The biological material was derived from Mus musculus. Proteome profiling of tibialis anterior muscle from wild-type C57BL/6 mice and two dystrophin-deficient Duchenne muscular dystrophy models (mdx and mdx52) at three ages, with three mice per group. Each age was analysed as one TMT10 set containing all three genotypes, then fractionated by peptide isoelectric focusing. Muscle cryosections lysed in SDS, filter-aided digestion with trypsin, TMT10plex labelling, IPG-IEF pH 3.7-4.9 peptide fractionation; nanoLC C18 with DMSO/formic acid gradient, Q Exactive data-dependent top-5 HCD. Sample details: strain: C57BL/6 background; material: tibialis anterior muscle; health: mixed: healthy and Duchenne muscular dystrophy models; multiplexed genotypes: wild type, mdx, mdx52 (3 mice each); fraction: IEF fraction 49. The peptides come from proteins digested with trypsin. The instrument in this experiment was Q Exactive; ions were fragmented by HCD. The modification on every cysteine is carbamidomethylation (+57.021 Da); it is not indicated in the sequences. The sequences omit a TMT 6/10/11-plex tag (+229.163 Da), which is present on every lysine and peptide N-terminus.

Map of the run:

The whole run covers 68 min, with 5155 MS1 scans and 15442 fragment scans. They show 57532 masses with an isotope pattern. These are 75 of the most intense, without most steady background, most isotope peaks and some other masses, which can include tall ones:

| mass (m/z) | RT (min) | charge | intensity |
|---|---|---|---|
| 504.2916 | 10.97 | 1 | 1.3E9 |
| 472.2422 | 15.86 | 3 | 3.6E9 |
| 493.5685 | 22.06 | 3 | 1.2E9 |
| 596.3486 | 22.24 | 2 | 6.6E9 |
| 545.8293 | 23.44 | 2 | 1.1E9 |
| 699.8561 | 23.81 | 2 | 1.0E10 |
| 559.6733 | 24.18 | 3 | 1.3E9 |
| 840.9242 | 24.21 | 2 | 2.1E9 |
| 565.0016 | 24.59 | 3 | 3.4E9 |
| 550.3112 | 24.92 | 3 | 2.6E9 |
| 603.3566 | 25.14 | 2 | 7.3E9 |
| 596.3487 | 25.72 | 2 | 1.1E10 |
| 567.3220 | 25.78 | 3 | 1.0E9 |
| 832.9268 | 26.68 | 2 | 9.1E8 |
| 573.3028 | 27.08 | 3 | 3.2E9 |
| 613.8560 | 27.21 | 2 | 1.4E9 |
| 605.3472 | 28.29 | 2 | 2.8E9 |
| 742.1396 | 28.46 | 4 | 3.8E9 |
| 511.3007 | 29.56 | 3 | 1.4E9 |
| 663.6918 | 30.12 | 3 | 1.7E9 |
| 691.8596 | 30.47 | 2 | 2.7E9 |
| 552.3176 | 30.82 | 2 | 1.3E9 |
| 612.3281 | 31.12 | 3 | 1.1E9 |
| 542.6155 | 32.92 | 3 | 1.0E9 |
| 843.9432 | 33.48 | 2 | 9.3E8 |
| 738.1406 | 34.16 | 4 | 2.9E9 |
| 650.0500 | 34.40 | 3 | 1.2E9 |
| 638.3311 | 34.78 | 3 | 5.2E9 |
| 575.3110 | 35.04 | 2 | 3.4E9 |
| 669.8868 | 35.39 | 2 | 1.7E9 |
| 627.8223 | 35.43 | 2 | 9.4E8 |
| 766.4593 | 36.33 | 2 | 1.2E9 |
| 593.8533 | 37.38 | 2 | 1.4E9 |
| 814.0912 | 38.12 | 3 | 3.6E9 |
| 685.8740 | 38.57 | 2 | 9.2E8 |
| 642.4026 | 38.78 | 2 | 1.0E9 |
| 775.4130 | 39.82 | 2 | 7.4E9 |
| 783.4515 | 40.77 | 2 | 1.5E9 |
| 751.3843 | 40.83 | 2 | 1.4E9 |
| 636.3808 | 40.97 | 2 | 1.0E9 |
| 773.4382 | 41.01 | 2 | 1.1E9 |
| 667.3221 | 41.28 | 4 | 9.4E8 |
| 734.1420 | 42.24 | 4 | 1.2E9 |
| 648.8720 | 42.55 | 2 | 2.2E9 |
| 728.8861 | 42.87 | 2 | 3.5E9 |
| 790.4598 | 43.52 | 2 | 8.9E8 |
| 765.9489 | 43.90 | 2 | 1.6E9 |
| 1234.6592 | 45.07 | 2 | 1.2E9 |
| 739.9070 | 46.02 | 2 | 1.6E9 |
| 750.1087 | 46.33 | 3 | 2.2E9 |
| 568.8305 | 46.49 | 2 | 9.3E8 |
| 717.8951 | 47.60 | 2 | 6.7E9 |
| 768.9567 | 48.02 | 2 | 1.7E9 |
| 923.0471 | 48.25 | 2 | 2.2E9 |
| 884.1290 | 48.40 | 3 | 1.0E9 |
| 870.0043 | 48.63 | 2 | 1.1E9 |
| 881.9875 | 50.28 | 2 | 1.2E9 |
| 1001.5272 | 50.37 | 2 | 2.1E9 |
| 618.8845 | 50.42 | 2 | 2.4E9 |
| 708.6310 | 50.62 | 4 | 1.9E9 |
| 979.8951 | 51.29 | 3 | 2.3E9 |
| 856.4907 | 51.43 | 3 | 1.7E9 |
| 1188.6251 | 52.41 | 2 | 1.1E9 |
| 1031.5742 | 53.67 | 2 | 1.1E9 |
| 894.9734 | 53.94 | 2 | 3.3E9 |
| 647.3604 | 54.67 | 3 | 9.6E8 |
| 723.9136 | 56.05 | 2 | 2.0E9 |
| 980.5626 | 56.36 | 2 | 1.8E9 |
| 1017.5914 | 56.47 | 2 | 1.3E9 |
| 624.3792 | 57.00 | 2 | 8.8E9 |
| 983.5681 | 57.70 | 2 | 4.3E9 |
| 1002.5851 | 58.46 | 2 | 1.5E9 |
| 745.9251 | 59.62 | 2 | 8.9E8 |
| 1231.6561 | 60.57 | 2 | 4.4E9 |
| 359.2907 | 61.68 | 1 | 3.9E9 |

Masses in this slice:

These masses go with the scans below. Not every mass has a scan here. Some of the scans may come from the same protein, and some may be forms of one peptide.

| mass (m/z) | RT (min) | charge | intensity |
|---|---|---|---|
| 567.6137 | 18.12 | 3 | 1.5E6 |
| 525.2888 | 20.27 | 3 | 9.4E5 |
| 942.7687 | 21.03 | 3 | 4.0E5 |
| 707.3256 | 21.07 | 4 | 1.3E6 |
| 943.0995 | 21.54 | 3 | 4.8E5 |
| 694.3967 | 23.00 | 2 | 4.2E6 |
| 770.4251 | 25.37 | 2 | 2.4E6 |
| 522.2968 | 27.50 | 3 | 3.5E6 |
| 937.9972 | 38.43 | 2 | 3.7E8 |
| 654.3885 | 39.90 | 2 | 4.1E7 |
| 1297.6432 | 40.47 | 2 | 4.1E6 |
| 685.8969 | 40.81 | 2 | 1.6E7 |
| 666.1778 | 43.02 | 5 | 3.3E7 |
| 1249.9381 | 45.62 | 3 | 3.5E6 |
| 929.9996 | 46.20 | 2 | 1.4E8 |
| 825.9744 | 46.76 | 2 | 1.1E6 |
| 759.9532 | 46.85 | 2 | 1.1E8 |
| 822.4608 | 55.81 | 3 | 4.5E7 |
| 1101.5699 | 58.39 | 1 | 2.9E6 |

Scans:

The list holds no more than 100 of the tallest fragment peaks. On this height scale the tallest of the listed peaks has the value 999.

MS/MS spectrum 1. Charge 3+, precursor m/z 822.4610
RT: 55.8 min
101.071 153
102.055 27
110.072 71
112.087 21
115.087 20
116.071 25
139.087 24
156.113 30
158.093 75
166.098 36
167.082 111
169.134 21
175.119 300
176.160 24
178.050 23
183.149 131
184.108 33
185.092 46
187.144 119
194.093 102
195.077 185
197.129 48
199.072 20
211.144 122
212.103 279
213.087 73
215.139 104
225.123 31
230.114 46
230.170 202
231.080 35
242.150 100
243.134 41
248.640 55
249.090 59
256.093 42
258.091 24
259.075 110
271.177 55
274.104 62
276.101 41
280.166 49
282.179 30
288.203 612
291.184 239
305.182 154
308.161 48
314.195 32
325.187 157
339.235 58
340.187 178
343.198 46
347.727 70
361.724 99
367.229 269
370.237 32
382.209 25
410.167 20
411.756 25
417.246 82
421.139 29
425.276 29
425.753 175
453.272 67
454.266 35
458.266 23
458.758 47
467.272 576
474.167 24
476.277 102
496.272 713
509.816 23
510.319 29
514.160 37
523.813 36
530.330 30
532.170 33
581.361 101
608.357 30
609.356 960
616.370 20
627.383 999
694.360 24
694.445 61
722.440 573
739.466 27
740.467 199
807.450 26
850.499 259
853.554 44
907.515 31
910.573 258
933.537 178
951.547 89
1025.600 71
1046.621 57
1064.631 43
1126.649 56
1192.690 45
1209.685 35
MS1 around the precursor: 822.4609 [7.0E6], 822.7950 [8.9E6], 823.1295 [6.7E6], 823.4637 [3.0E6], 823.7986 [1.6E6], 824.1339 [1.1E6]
Labelled peaks: y1 +R 175.119, y2 +I 288.203, y3 +E 417.246, y4 +L 530.330, y5 +P 627.383, y5 2+ 314.195, y6 +I 740.467, y7 +L 853.554, y8 +G 910.573, y9 +D 1025.600, y10 +T 1126.649, b1 +H 367.229, b2 +E 496.272, b2 2+ 248.640, b3 +I 609.356, b3 2+ 305.182, b4 +I 722.440, b4 2+ 361.724, b5 +Q 850.499, b5 2+ 425.753, b6 +T 951.547, b6 2+ 476.277, b7 +L 1064.631, b8 +Q 1192.690, y1-NH3 158.093, y2-NH3 271.177, y11-CH4SO 1209.685, b6-H2O 933.537, b6-H2O 2+ 467.272, b7-H2O 1046.621, b7-H2O 2+ 523.813, a1 339.235, a3 581.361, a4 694.445, internal IP-CO 183.149, internal TL-CO 187.144, internal TL-H2O 197.129, internal IP 211.144, internal QT-H2O 212.103, internal TL 215.139, internal EI-H2O 225.123, internal QT 230.114, internal M[Oxidation]T-H2O 231.080, internal IQ 242.150, internal EI 243.134, internal M[Oxidation]T 249.090, internal TDG-H2O 256.093, internal TDG 274.104, internal QM[Oxidation] 276.101, internal IQT-H2O 325.187, internal PLE 340.187, internal IQT 343.198, internal M[Oxidation]TDG 421.139, internal IPLE 453.272, immonium Q 101.071, immonium E 102.055, immonium H 110.072, immonium R-NH3 112.087, intact tag 230.170
Best hit: HEIIQTLQM[Oxidation]TDGLIPLEIR
Conf.: firm, 99%
Competing matches: none close
Protein: Selenium-binding protein 2 (Selenbp2, Q63836) (or a close relative)

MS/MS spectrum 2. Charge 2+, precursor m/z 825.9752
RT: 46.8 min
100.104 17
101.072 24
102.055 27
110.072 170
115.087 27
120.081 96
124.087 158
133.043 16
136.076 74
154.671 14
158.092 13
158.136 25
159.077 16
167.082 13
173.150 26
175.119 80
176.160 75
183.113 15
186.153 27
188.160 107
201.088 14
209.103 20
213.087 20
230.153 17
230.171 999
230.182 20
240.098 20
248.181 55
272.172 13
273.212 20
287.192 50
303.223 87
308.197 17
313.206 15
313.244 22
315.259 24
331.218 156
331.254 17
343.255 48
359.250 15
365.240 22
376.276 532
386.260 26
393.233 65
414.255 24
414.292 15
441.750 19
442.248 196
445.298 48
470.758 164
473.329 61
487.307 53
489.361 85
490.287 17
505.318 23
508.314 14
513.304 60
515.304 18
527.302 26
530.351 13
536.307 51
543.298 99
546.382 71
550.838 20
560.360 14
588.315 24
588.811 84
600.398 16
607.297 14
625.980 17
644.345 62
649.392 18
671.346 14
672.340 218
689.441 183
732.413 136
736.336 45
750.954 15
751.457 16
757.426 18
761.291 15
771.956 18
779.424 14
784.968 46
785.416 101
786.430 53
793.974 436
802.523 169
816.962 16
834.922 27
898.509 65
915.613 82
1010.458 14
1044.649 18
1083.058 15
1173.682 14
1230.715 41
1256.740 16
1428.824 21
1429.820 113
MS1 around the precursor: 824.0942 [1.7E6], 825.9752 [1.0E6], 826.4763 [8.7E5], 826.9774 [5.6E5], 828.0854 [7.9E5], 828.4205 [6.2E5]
Labelled peaks: y1 +K 376.276, y2 +L 489.361, y3 +G 546.382, y4 +E[Methyl] 689.441, y5 +L 802.523, y6 +I 915.613, y7 +E 1044.649, b1 +T 331.218, b3 +M[Oxidation]E 607.297, b4 +E 736.336, y1-NH3 359.250, y9-CH4SO 1256.740, b2-CH4SO 414.255, b3-CH4SO 543.298, b4-CH4SO 672.340, b6-CH4SO 898.509, a1 303.223, p-CH4SO 2+ 793.974, p-H2O 2+ 816.962, immonium E 102.055, intact tag 230.171
Best hit: TM[Oxidation]EEILE[Methyl]GLK
Conf.: good, 90%
Competing matches: none close
Protein: Serine (or cysteine) peptidase inhibitor, clade A, member 3K (Serpina3k, A0A0R4J0I1)

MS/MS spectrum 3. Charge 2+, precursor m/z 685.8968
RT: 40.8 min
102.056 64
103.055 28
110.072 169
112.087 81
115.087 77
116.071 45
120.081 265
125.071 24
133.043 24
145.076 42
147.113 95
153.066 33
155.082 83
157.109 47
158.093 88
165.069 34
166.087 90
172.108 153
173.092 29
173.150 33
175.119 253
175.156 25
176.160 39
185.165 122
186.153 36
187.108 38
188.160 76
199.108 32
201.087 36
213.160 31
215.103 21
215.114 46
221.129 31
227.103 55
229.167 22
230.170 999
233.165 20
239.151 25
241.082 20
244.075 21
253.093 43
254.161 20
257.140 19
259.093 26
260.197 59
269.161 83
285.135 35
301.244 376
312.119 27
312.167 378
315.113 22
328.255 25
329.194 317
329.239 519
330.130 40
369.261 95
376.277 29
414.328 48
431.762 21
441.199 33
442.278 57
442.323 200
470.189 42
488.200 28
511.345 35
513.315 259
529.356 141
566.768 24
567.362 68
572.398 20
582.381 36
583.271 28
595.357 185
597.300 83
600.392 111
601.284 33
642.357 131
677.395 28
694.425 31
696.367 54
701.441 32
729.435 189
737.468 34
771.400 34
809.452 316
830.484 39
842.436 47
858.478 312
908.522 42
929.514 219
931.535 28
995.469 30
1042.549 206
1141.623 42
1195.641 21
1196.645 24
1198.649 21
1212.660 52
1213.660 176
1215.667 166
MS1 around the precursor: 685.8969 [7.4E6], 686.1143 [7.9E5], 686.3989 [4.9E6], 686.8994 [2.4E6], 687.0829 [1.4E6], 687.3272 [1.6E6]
Labelled peaks: y1 +R 175.119, y3 +PG 329.194, y4 +L 442.278, y5 +A 513.315, y6 +E 642.357, y7 +E 771.400, y8 +A 842.436, y10 +IS 1042.549, b1 +V 329.239, b2 +I 442.323, b3 +S 529.356, b4 +A 600.392, b5 +E 729.435, b6 +E 858.478, b7 +A 929.514, y1-H2O 157.109, y1-NH3 158.093, y2-NH3 215.114, y3-NH3 312.167, b3-H2O 511.345, b4-H2O 582.381, a1 301.244, a2 414.328, a4 572.398, a5 701.441, a6 830.484, internal PG 155.082, internal AE-CO 173.092, internal AE 201.087, internal EE-H2O 241.082, internal EE 259.093, internal AEE-H2O 312.119, internal AEE 330.130, immonium E 102.056, immonium R-NH3 112.087, intact tag 230.170
Best hit: VISAEEALPGR
Conf.: firm, 99%
Competing matches: none close
Protein: Mitochondrial peptide methionine sulfoxide reductase (Msra, Q9D6Y7)

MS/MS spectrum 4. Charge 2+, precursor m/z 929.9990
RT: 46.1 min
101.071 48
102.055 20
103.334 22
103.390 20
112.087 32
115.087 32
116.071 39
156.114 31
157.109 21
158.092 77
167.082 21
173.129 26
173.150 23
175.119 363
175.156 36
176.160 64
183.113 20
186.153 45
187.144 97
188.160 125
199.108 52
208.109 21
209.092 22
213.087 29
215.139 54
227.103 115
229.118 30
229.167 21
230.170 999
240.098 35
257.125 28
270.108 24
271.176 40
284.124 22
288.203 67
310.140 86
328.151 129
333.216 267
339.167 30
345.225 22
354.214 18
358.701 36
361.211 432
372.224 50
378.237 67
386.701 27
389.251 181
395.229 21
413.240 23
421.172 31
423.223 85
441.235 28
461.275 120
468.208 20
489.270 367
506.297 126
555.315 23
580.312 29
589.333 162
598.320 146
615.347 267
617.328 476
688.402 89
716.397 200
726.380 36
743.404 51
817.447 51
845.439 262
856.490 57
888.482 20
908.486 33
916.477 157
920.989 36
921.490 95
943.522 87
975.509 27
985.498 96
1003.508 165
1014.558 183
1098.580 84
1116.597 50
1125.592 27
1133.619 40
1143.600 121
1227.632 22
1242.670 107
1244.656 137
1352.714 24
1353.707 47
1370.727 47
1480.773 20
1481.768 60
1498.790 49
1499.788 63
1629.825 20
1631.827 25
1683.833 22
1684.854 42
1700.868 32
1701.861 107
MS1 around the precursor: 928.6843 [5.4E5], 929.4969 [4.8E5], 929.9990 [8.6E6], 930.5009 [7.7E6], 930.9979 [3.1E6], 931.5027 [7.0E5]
Labelled peaks: y1 +R 175.119, y2 +L 288.203, y3 +T 389.251, y5 +PE 615.347, y6 +Q 743.404, y7 +L 856.490, y8 +S 943.522, y9 +A 1014.558, y10 +E 1143.600, y11 +V 1242.670, y12 +Q 1370.727, y13 +Q 1498.790, b1 +M 361.211, b2 +Q 489.270, b3 +Q 617.328, b4 +V 716.397, b5 +E 845.439, b6 +A 916.477, b7 +S 1003.508, b8 +L 1116.597, b9 +Q 1244.656, y1-H2O 157.109, y1-NH3 158.092, y2-NH3 271.176, y3-NH3 372.224, y5-NH3 598.320, y6-NH3 726.380, y10-H2O 1125.592, y12-H2O 1352.714, y12-NH3 1353.707, y13-H2O 1480.773, y13-NH3 1481.768, b7-H2O 985.498, b8-H2O 1098.580, b9-NH3 1227.632, a1 333.216, a2 461.275, a3 589.333, a4 688.402, a5 817.447, a6 888.482, a7 975.509, p-H2O 2+ 920.989, p-NH3 2+ 921.490, internal TL-CO 187.144, internal PE-CO 199.108, internal PE-H2O 209.092, internal TL 215.139, internal PE 227.103, internal VE 229.118, internal QQ 257.125, internal PET-H2O 310.140, internal PET 328.151, internal PETL 441.235, immonium Q 101.071, immonium E 102.055, immonium R-NH3 112.087, intact tag 230.170, y13 isotope 1499.788
Best hit: MQQVEASLQPETLR
Conf.: firm, 99%
Competing matches: none close
Protein: Serine (or cysteine) peptidase inhibitor, clade A, member 3K (Serpina3k, A0A0R4J0I1) (or a close relative)

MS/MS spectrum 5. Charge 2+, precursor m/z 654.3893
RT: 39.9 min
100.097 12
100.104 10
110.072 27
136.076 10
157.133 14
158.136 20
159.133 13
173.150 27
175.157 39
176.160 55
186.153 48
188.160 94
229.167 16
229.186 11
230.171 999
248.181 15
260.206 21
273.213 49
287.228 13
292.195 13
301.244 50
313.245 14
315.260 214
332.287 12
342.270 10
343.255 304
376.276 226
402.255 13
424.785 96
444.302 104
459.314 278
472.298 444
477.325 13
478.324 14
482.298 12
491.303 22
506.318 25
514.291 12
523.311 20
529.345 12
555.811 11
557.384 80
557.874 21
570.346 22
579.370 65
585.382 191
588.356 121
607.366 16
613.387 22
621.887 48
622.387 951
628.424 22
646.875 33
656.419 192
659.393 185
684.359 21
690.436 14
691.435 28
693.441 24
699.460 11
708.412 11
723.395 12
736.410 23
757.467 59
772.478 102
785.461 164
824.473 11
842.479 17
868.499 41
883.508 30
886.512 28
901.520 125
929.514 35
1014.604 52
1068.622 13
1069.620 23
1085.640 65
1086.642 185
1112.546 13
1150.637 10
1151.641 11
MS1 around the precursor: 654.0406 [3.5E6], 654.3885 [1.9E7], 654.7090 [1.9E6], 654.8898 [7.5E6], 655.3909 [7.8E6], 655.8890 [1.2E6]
Labelled peaks: y1 +K 376.276, y2 +M[Oxidation] 523.311, y4 +AE 723.395, b1 +L 343.255, b2 +E 472.298, b3 +L 585.382, b4 +A 656.419, b5 +E 785.461, y2-CH4SO 459.314, y3-CH4SO 588.356, y4-CH4SO 659.393, y5-CH4SO 772.478, y6-CH4SO 901.520, b6-CH4SO 868.499, a1 315.260, a2 444.302, a3 557.384, a4 628.424, a5 757.467, p-CH4SO 2+ 622.387, intact tag 230.171
Best hit: LELAEM[Oxidation]K
Conf.: firm, 99%
Competing matches: none close
Protein: c-Myc-binding protein (Mycbp, Q9EQS3)

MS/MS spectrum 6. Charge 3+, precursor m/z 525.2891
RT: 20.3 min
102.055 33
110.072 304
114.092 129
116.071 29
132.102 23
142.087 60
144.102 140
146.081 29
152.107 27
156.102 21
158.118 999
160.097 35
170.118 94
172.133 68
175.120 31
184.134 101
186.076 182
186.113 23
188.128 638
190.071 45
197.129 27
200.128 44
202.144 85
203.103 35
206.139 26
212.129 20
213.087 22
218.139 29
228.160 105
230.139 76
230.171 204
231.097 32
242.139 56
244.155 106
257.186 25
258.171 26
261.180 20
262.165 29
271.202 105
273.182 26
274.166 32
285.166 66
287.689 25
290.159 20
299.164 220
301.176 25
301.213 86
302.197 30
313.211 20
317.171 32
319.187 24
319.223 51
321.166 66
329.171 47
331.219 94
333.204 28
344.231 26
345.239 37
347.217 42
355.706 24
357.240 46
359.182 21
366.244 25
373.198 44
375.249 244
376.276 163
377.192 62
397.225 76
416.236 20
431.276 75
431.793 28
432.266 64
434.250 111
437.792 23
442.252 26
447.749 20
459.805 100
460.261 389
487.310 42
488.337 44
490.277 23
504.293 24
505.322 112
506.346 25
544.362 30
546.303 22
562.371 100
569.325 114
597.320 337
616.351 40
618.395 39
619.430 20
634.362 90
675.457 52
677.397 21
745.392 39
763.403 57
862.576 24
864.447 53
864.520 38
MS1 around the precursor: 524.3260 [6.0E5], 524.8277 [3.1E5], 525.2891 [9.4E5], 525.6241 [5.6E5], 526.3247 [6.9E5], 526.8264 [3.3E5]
Labelled peaks: y1 +K 376.276, y2 +E 505.322, y3 +E 634.362, y4 +E 763.403, y5 +T 864.447, b1 +T 331.219, b2 +E 460.261, b3 +H 597.320, b3 2+ 299.164, b4 2+ +L 355.706, y2-H2O 487.310, y2-H2O 2+ 244.155, y3-H2O 616.351, y4-H2O 745.392, y4-H2O 2+ 373.198, b2-H2O 442.252, b3-H2O 2+ 290.159, b5-H2O 2+ 397.225, a2 432.266, a3 569.325, immonium E 102.055, immonium H 110.072, intact tag 230.171
Best hit: TEHLTEEEK
Conf.: firm, 99%
Competing matches: none close
Protein: Ankyrin repeat domain-containing protein 13A (Ankrd13a, Q80UP5)

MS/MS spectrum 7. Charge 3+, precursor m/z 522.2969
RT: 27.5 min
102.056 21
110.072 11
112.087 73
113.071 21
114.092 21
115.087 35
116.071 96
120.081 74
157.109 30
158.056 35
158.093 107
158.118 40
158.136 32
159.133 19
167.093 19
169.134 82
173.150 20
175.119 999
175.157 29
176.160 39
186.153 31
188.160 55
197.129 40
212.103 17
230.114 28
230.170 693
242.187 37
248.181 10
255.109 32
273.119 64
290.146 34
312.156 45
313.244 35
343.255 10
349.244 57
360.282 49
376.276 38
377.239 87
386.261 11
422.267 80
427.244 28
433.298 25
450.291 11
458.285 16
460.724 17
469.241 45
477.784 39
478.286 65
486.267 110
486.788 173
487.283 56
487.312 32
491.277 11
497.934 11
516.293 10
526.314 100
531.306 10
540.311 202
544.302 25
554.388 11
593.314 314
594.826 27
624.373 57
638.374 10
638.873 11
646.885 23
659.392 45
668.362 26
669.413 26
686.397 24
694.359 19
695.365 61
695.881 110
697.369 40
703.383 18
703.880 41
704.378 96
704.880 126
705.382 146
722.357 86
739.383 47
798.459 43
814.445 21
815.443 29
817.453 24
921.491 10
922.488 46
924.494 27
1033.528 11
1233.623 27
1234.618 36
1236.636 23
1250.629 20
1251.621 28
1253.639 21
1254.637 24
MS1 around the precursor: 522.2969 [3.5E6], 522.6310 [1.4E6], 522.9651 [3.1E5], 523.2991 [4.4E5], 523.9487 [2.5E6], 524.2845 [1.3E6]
Labelled peaks: y1 +R 175.119, y2 +D 290.146, y4 +PV 486.267, y5 2+ +K 422.267, y6 2+ +E 486.788, y7 2+ +D 544.302, y8 2+ +T 594.826, b1 +F 377.239, b2 +T 478.286, b3 +D 593.314, b4 +E 722.357, b5 2+ +K 540.311, b7 2+ +PV 638.374, b8 2+ +D 695.881, y1-H2O 157.109, y1-NH3 158.093, y2-NH3 273.119, y4-NH3 469.241, y6-H2O 2+ 477.784, b5-H2O 2+ 531.306, a1 349.244, a2 450.291, a4 694.359, p-H2O 3+ 516.293, internal PV-CO 169.134, internal PV 197.129, internal PVD 312.156, internal EK 487.312, internal KPV 554.388, internal KPVD 669.413, internal TDEK 703.383, immonium E 102.056, immonium R-NH3 112.087, immonium F 120.081, intact tag 230.170, b7 2+ isotope 638.873
Best hit: FTDEKPVDR
Conf.: firm, 99%
Competing matches: none close
Protein: Intracellular hyaluronan-binding protein 4 (Habp4, Q9JKS5)

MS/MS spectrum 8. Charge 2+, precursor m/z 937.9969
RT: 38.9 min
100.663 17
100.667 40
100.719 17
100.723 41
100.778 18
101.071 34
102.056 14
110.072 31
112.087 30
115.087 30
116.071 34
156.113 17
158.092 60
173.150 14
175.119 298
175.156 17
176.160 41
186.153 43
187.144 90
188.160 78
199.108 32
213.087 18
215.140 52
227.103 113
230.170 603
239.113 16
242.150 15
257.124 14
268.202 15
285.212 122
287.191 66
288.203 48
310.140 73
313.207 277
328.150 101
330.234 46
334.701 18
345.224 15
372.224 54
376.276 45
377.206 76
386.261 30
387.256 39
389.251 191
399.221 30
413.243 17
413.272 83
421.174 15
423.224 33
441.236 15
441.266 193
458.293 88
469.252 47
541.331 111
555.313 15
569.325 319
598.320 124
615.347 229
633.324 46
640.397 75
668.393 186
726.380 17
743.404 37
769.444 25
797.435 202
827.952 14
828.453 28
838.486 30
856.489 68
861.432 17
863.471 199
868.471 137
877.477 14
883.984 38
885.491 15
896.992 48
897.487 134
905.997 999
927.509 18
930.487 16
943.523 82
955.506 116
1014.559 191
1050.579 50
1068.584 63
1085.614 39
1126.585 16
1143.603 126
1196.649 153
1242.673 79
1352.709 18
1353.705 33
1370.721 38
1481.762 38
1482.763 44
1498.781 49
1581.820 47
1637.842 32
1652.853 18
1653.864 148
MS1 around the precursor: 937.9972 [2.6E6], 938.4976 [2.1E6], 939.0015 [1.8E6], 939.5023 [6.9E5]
Against scan 4, this peptide measures about 16.00 Da heavier. The peaks in common include scan 4's y6, y7, y8, y9, y10, y11, y12 and y13. Shifted by that mass: scan 4's b1 to 377.206, b3 to 633.324, b5 to 861.432.
Labelled peaks: y1 +R 175.119, y2 +L 288.203, y3 +T 389.251, y5 +PE 615.347, y6 +Q 743.404, y7 +L 856.489, y8 +S 943.523, y9 +A 1014.559, y10 +E 1143.603, y11 +V 1242.673, y12 +Q 1370.721, y13 +Q 1498.781, b1 +M[Oxidation] 377.206, b3 +QQ 633.324, b5 +VE 861.432, y1-NH3 158.092, y3-NH3 372.224, y5-NH3 598.320, y6-NH3 726.380, y7-H2O 838.486, y10-NH3 1126.585, y12-H2O 1352.709, y12-NH3 1353.705, y13-NH3 1481.762, b2-CH4SO 441.266, b3-CH4SO 569.325, b4-CH4SO 668.393, b5-CH4SO 797.435, b6-CH4SO 868.471, b7-CH4SO 955.506, b8-CH4SO 1068.584, b9-CH4SO 1196.649, p-CH4SO 2+ 905.997, internal PET-H2O 310.140, internal PET 328.150, internal PETL 441.236, immonium Q 101.071, immonium E 102.056, immonium R-NH3 112.087, intact tag 230.170, y13-NH3 isotope 1482.763
Best hit: M[Oxidation]QQVEASLQPETLR
Conf.: firm, 99%
Competing matches: none close
Protein: Serine (or cysteine) peptidase inhibitor, clade A, member 3K (Serpina3k, A0A0R4J0I1) (or a close relative)

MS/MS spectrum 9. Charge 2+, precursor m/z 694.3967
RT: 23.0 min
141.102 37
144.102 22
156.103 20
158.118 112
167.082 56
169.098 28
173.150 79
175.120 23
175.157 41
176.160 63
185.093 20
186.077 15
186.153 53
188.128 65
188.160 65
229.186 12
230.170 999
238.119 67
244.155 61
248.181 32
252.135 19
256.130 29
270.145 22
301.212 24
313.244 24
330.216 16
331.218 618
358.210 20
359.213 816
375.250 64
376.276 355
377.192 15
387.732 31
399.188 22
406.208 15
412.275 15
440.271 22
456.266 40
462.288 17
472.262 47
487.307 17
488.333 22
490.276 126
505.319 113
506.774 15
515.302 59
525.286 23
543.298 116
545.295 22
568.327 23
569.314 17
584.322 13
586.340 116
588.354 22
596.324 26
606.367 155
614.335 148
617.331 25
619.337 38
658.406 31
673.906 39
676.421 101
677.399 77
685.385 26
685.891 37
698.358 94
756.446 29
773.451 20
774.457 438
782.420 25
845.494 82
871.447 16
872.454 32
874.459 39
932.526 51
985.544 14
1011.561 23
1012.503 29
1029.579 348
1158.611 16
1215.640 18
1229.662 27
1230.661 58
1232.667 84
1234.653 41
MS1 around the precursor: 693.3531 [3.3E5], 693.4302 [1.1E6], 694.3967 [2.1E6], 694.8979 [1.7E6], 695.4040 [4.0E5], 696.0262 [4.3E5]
Labelled peaks: y1 +K 376.276, y2 +E 505.319, y3 +T 606.367, y4 +A 677.399, y5 +P 774.457, y5 2+ 387.732, y6 +A 845.494, y7 +S 932.526, y8 +P 1029.579, b1 +E 359.213, b2 +P 456.266, b3 +S 543.298, b4 +A 614.335, b6 +PA 782.420, y2-H2O 487.307, y3-H2O 588.354, y5-H2O 756.446, y8-H2O 1011.561, y8-NH3 2+ 506.774, b3-H2O 525.286, b4-H2O 596.324, a1 331.218, a4 586.340, p-H2O 2+ 685.385, internal AP-CO 141.102, internal PS-H2O 167.082, internal AP 169.098, internal PS 185.093, internal PSA-H2O 238.119, internal PAT-H2O 252.135, internal PSA 256.130, internal PAT 270.145, internal PATE 399.188, intact tag 230.170, p-H2O 2+ isotope 685.891
Best hit: EPSAPATEK
Conf.: firm, 99%
Competing matches: none close
Protein: Myosin light chain kinase 2, skeletal/cardiac muscle (Mylk2, Q8VCR8)

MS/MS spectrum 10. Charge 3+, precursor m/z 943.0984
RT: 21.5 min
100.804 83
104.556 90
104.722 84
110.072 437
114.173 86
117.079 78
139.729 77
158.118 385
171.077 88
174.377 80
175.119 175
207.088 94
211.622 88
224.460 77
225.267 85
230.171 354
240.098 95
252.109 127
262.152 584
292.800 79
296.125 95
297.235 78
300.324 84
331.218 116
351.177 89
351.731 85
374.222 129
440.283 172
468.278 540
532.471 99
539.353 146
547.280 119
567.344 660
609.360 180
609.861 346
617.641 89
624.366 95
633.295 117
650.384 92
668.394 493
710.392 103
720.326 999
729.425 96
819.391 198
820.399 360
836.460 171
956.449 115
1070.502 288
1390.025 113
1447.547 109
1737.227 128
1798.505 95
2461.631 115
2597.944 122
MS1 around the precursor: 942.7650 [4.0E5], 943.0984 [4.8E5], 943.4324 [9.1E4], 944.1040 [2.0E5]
Labelled peaks: y1 +R 175.119, y2 +S 262.152, y6 633.295, y7 +S 720.326, y8 +V 819.391, y9 +H 956.449, y10 +N 1070.502, b1 +T 331.218, b2 +H 468.278, b3 +V 567.344, b4 +T 668.394, b4-H2O 650.384, b5-H2O 2+ 374.222, a2 440.283, a3 539.353, internal NH 252.109, internal VNH 351.177, immonium H 110.072, intact tag 230.171, y8 isotope 820.399
Best hit: THVTPM[Oxidation]DEEENEVNHVSGGQESR with an M+1 precursor
Conf.: good, 85%
Competing matches: THVTP[Oxidation]MDEEENEVNHVSGGQESR with an M+1 precursor (speculative, 10%); THVTPM[Oxidation]DEEEN[Deamidated]EVNHVSGGQESR (speculative, 5%)
Protein: WD repeat-containing protein 48 (Wdr48, Q8BH57)

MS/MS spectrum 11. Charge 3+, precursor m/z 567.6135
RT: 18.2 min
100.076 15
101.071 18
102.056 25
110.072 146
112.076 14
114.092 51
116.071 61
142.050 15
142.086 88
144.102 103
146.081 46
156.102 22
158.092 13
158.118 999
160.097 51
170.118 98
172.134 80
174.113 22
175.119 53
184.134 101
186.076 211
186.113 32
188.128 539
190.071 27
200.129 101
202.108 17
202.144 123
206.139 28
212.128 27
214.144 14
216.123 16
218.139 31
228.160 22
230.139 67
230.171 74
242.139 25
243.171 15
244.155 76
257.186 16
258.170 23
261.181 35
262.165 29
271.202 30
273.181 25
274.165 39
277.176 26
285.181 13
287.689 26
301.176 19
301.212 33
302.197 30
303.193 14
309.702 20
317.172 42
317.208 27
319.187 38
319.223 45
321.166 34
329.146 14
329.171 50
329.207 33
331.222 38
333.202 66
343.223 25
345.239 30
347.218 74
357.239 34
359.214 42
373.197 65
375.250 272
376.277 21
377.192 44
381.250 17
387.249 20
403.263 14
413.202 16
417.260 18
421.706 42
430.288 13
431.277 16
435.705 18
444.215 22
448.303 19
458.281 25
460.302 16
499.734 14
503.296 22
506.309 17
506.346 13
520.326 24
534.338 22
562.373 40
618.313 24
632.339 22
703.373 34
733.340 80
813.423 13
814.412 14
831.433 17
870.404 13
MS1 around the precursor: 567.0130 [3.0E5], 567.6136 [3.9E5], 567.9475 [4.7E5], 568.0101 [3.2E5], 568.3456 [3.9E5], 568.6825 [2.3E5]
Labelled peaks: y1 +R 175.119, y4 +QLS 503.296, y5 +E 632.339, y6 +A 703.373, y7 +Q 831.433, b1 +E 359.214, b2 +V 458.281, b3 +C 618.313, b4 +D 733.340, b5 +H 870.404, b5 2+ 435.705, b6 2+ +Q 499.734, y1-NH3 158.092, y7-H2O 813.423, y7-NH3 814.412, a1 331.222, a2 430.288, immonium Q 101.071, immonium E 102.056, immonium H 110.072, intact tag 230.171
Best hit: EVCDHQAEQLSR
Conf.: good, 90%
Competing matches: none close
Protein: Cytospin-B (Specc1, Q5SXY1)

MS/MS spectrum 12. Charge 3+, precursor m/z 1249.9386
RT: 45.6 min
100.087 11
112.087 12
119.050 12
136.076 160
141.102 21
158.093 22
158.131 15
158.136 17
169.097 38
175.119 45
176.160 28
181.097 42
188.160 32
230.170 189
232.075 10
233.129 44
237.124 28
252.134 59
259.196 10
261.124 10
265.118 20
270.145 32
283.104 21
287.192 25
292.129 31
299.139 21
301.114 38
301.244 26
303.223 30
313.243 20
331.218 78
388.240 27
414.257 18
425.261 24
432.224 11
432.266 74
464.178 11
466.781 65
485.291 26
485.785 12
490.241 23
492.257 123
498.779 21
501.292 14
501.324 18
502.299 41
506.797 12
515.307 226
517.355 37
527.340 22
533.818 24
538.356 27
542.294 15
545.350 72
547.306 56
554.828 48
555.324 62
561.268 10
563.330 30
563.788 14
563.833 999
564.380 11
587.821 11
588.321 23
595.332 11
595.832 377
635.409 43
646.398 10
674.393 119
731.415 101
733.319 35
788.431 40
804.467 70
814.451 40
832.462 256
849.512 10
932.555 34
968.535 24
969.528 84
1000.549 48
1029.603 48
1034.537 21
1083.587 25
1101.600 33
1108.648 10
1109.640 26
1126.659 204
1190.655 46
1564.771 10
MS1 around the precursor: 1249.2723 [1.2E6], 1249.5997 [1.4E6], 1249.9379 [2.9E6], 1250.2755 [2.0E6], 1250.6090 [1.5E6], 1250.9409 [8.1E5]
Labelled peaks: y1 +R 175.119, y4 +PYG 492.257, y5 +K 849.512, y5 2+ 425.261, y6 2+ +M[Oxidation] 498.779, y7 2+ +P 547.306, y8 +P 1190.655, y8 2+ 595.832, b1 +T 331.218, b2 +T 432.266, b3 +L 545.350, b4 +E 674.393, b5 +G 731.415, b6 +T 832.462, b8 +PA 1000.549, b9 +T 1101.600, b13 1564.771, y1-NH3 158.093, y6-CH4SO 932.555, y6-CH4SO 2+ 466.781, y7-CH4SO 1029.603, y7-CH4SO 2+ 515.307, y8-CH4SO 1126.659, y8-CH4SO 2+ 563.833, b2-H2O 414.257, b3-H2O 527.340, b6-H2O 814.451, b9-H2O 1083.587, a1 303.223, a3 517.355, a4 646.398, a6 804.467, internal TPA-H2O 252.134, internal TPA 270.145, internal AGY 292.129, internal QGD 301.114, internal YQGD 464.178, internal PATYQ 561.268, immonium R-NH3 112.087, immonium Y 136.076, intact tag 230.170
Best hit: TTLEGTPATYQGDVYYCAGYDPPM[Oxidation]KPYGR with an M+2 precursor
Conf.: good, 90%
Competing matches: TTLEGTPATYQGDVYYCAGYDPP[Oxidation]MKPYGR with an M+2 precursor (speculative, 5%)
The peaks do not settle the modification site.
Protein: Heme-binding protein 1 (Hebp1, Q9R257)

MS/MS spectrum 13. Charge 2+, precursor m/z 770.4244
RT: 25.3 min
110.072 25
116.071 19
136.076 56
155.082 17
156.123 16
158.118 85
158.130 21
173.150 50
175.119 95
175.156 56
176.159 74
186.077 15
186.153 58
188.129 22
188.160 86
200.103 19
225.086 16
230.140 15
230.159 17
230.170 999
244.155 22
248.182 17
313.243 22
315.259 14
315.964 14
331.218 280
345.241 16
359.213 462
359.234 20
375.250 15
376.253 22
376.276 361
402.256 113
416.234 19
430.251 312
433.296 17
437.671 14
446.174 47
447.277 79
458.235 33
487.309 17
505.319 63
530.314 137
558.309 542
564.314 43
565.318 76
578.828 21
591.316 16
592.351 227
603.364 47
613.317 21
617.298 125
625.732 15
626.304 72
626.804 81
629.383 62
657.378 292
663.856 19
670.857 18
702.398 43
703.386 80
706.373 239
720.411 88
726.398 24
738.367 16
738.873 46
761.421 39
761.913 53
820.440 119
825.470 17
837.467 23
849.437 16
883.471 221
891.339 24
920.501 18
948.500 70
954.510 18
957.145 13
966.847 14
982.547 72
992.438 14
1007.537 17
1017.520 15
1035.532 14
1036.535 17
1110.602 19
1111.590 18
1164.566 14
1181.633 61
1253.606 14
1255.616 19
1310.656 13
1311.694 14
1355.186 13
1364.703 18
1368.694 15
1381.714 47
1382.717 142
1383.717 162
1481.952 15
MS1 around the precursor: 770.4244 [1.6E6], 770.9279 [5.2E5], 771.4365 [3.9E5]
Labelled peaks: y1 +K 376.276, y2 +E 505.319, y3 +S 592.351, y4 +Q 720.411, y5 +Y 883.471, y6 +V 982.547, y7 +Q 1110.602, y8 +A 1181.633, y8 2+ 591.316, b1 +E 359.213, b2 +A 430.251, b3 +Q 558.309, b4 +V 657.378, b5 +Y 820.440, b6 +Q 948.500, b7 +S 1035.532, b8 +E 1164.566, y2-H2O 487.309, y4-H2O 702.398, y4-NH3 703.386, b7-H2O 1017.520, a1 331.218, a2 402.256, a3 530.314, a4 629.383, a6 920.501, a7 1007.537, p-H2O 2+ 761.421, p-NH3 2+ 761.913, internal AQ 200.103, immonium Y 136.076, intact tag 230.170, b7 isotope 1036.535
Best hit: EAQVYQSEK
Conf.: firm, 99%
Competing matches: none close
Protein: Centrosomal protein of 170 kDa (Cep170, Q6A065)

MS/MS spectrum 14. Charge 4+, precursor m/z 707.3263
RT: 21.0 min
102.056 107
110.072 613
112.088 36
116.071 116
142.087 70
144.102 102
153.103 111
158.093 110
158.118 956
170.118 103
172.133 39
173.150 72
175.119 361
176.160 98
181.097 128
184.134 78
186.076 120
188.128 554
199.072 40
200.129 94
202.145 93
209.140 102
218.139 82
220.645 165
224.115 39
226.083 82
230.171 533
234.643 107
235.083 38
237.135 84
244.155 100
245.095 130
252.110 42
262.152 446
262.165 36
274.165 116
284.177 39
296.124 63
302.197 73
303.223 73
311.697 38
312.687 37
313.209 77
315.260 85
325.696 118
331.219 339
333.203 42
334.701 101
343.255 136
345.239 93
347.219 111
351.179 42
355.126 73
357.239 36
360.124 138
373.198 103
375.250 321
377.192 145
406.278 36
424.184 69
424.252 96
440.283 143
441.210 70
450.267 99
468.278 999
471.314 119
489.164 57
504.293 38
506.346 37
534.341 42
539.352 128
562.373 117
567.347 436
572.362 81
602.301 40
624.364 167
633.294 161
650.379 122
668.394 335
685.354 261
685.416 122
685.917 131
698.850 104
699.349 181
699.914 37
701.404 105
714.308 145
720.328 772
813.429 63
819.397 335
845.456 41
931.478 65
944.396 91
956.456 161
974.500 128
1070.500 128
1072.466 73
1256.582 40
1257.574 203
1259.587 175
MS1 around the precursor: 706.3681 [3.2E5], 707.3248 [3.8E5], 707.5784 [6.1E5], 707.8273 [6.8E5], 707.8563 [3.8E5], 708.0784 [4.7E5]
Labelled peaks: y1 +R 175.119, y2 +S 262.152, y6 633.294, y7 +S 720.328, y8 +V 819.397, y9 +H 956.456, y10 +N 1070.500, b1 +T 331.219, b2 +H 468.278, b2 2+ 234.643, b3 +V 567.347, b3 2+ 284.177, b4 +T 668.394, b4 2+ 334.701, y1-NH3 158.093, b2-H2O 450.267, b4-H2O 650.379, b4-H2O 2+ 325.696, a1 303.223, a2 440.283, a3 539.352, internal HV-CO 209.140, internal NH-CO 224.115, internal HV 237.135, internal PM[Oxidation] 245.095, internal NH 252.110, internal VNH 351.179, internal PM[Oxidation]D 360.124, internal PM[Oxidation]DE 489.164, immonium E 102.056, immonium H 110.072, immonium R-NH3 112.088, intact tag 230.171
Best hit: THVTPM[Oxidation]DEEENEVNHVSGGQESR
Conf.: firm, 99%
Competing matches: none close
Protein: WD repeat-containing protein 48 (Wdr48, Q8BH57)

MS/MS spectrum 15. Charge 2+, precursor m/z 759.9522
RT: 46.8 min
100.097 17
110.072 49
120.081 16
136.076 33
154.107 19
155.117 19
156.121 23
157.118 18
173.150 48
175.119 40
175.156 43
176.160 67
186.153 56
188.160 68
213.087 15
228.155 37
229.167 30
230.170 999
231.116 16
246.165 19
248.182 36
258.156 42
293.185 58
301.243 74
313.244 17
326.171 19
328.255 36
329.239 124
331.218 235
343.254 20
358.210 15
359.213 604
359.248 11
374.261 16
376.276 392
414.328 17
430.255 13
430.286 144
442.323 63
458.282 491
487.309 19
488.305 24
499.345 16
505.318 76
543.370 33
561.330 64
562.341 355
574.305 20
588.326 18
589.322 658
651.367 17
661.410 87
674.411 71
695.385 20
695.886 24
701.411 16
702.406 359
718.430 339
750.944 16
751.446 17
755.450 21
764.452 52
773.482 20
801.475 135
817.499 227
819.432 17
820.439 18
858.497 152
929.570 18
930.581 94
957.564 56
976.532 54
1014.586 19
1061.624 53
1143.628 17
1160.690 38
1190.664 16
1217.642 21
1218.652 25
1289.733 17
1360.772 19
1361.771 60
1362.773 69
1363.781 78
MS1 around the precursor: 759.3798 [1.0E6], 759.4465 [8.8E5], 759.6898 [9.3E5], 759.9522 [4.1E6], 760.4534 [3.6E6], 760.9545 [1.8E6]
Labelled peaks: y1 +K 376.276, y2 +E 505.318, y3 +G 562.341, y4 +V 661.410, y5 +G 718.430, y6 +V 817.499, y7 +I 930.581, y8 +M 1061.624, y9 +V 1160.690, b1 +E 359.213, b2 +V 458.282, b3 +M 589.322, b4 +I 702.406, b5 +V 801.475, b6 +G 858.497, b7 +V 957.564, b8 +G 1014.586, b9 +E 1143.628, y1-NH3 359.248, y2-H2O 487.309, a1 331.218, a2 430.286, a3 561.330, a4 674.411, a5 773.482, a7 929.570, p-H2O 2+ 750.944, p-NH3 2+ 751.446, internal VM 231.116, intact tag 230.170
Best hit: EVMIVGVGEK
Conf.: firm, 99%
Competing matches: none close
Protein: ATP synthase F(1) complex subunit gamma, mitochondrial (Atp5f1c, Q91VR2)

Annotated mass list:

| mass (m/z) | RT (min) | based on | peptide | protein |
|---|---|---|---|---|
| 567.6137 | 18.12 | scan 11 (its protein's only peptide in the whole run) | EVCDHQAEQLSR | Specc1 (rests on one peptide) |
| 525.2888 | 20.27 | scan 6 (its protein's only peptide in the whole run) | TEHLTEEEK | Ankrd13a (rests on one peptide) |
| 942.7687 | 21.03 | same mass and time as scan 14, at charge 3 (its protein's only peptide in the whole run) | THVTPM[Oxidation]DEEENEVNHVSGGQESR | Wdr48 (rests on one peptide) |
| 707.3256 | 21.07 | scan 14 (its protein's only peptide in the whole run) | THVTPM[Oxidation]DEEENEVNHVSGGQESR | Wdr48 (rests on one peptide) |
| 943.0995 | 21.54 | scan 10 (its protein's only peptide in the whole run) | THVTPM[Oxidation]DEEENEVNHVSGGQESR with an M+1 precursor (modification uncertain) | Wdr48 (rests on one peptide) |
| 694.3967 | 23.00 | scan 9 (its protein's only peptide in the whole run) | EPSAPATEK | Mylk2 (rests on one peptide) |
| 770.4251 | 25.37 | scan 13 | EAQVYQSEK | Cep170 |
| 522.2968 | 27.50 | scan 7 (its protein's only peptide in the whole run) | FTDEKPVDR | Habp4 (rests on one peptide) |
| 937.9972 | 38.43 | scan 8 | M[Oxidation]QQVEASLQPETLR | Serpina3k (or a close relative) |
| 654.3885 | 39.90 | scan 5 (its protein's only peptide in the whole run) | LELAEM[Oxidation]K | Mycbp (rests on one peptide) |
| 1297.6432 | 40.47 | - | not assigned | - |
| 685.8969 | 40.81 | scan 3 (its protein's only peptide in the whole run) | VISAEEALPGR | Msra (rests on one peptide) |
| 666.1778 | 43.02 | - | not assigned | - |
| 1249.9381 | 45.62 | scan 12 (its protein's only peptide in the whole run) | TTLEGTPATYQGDVYYCAGYDPPM[Oxidation]KPYGR with an M+2 precursor (site uncertain) | Hebp1 (rests on one peptide) |
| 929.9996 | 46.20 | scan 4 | MQQVEASLQPETLR | Serpina3k (or a close relative) |
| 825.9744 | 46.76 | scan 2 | TM[Oxidation]EEILE[Methyl]GLK | Serpina3k |
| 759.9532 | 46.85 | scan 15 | EVMIVGVGEK | Atp5f1c |
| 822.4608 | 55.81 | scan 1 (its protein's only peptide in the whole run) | HEIIQTLQM[Oxidation]TDGLIPLEIR | Selenbp2 (or a close relative) (rests on one peptide) |
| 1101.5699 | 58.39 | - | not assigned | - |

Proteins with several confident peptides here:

- Scans 2, 4 and 8: 2 peptides of Serine (or cysteine) peptidase inhibitor, clade A, member 3K (Serpina3k, A0A0R4J0I1). These scans cover residues 94-103 and 283-296 of its 418 residues. 1 of the peptides could also come from a close relative.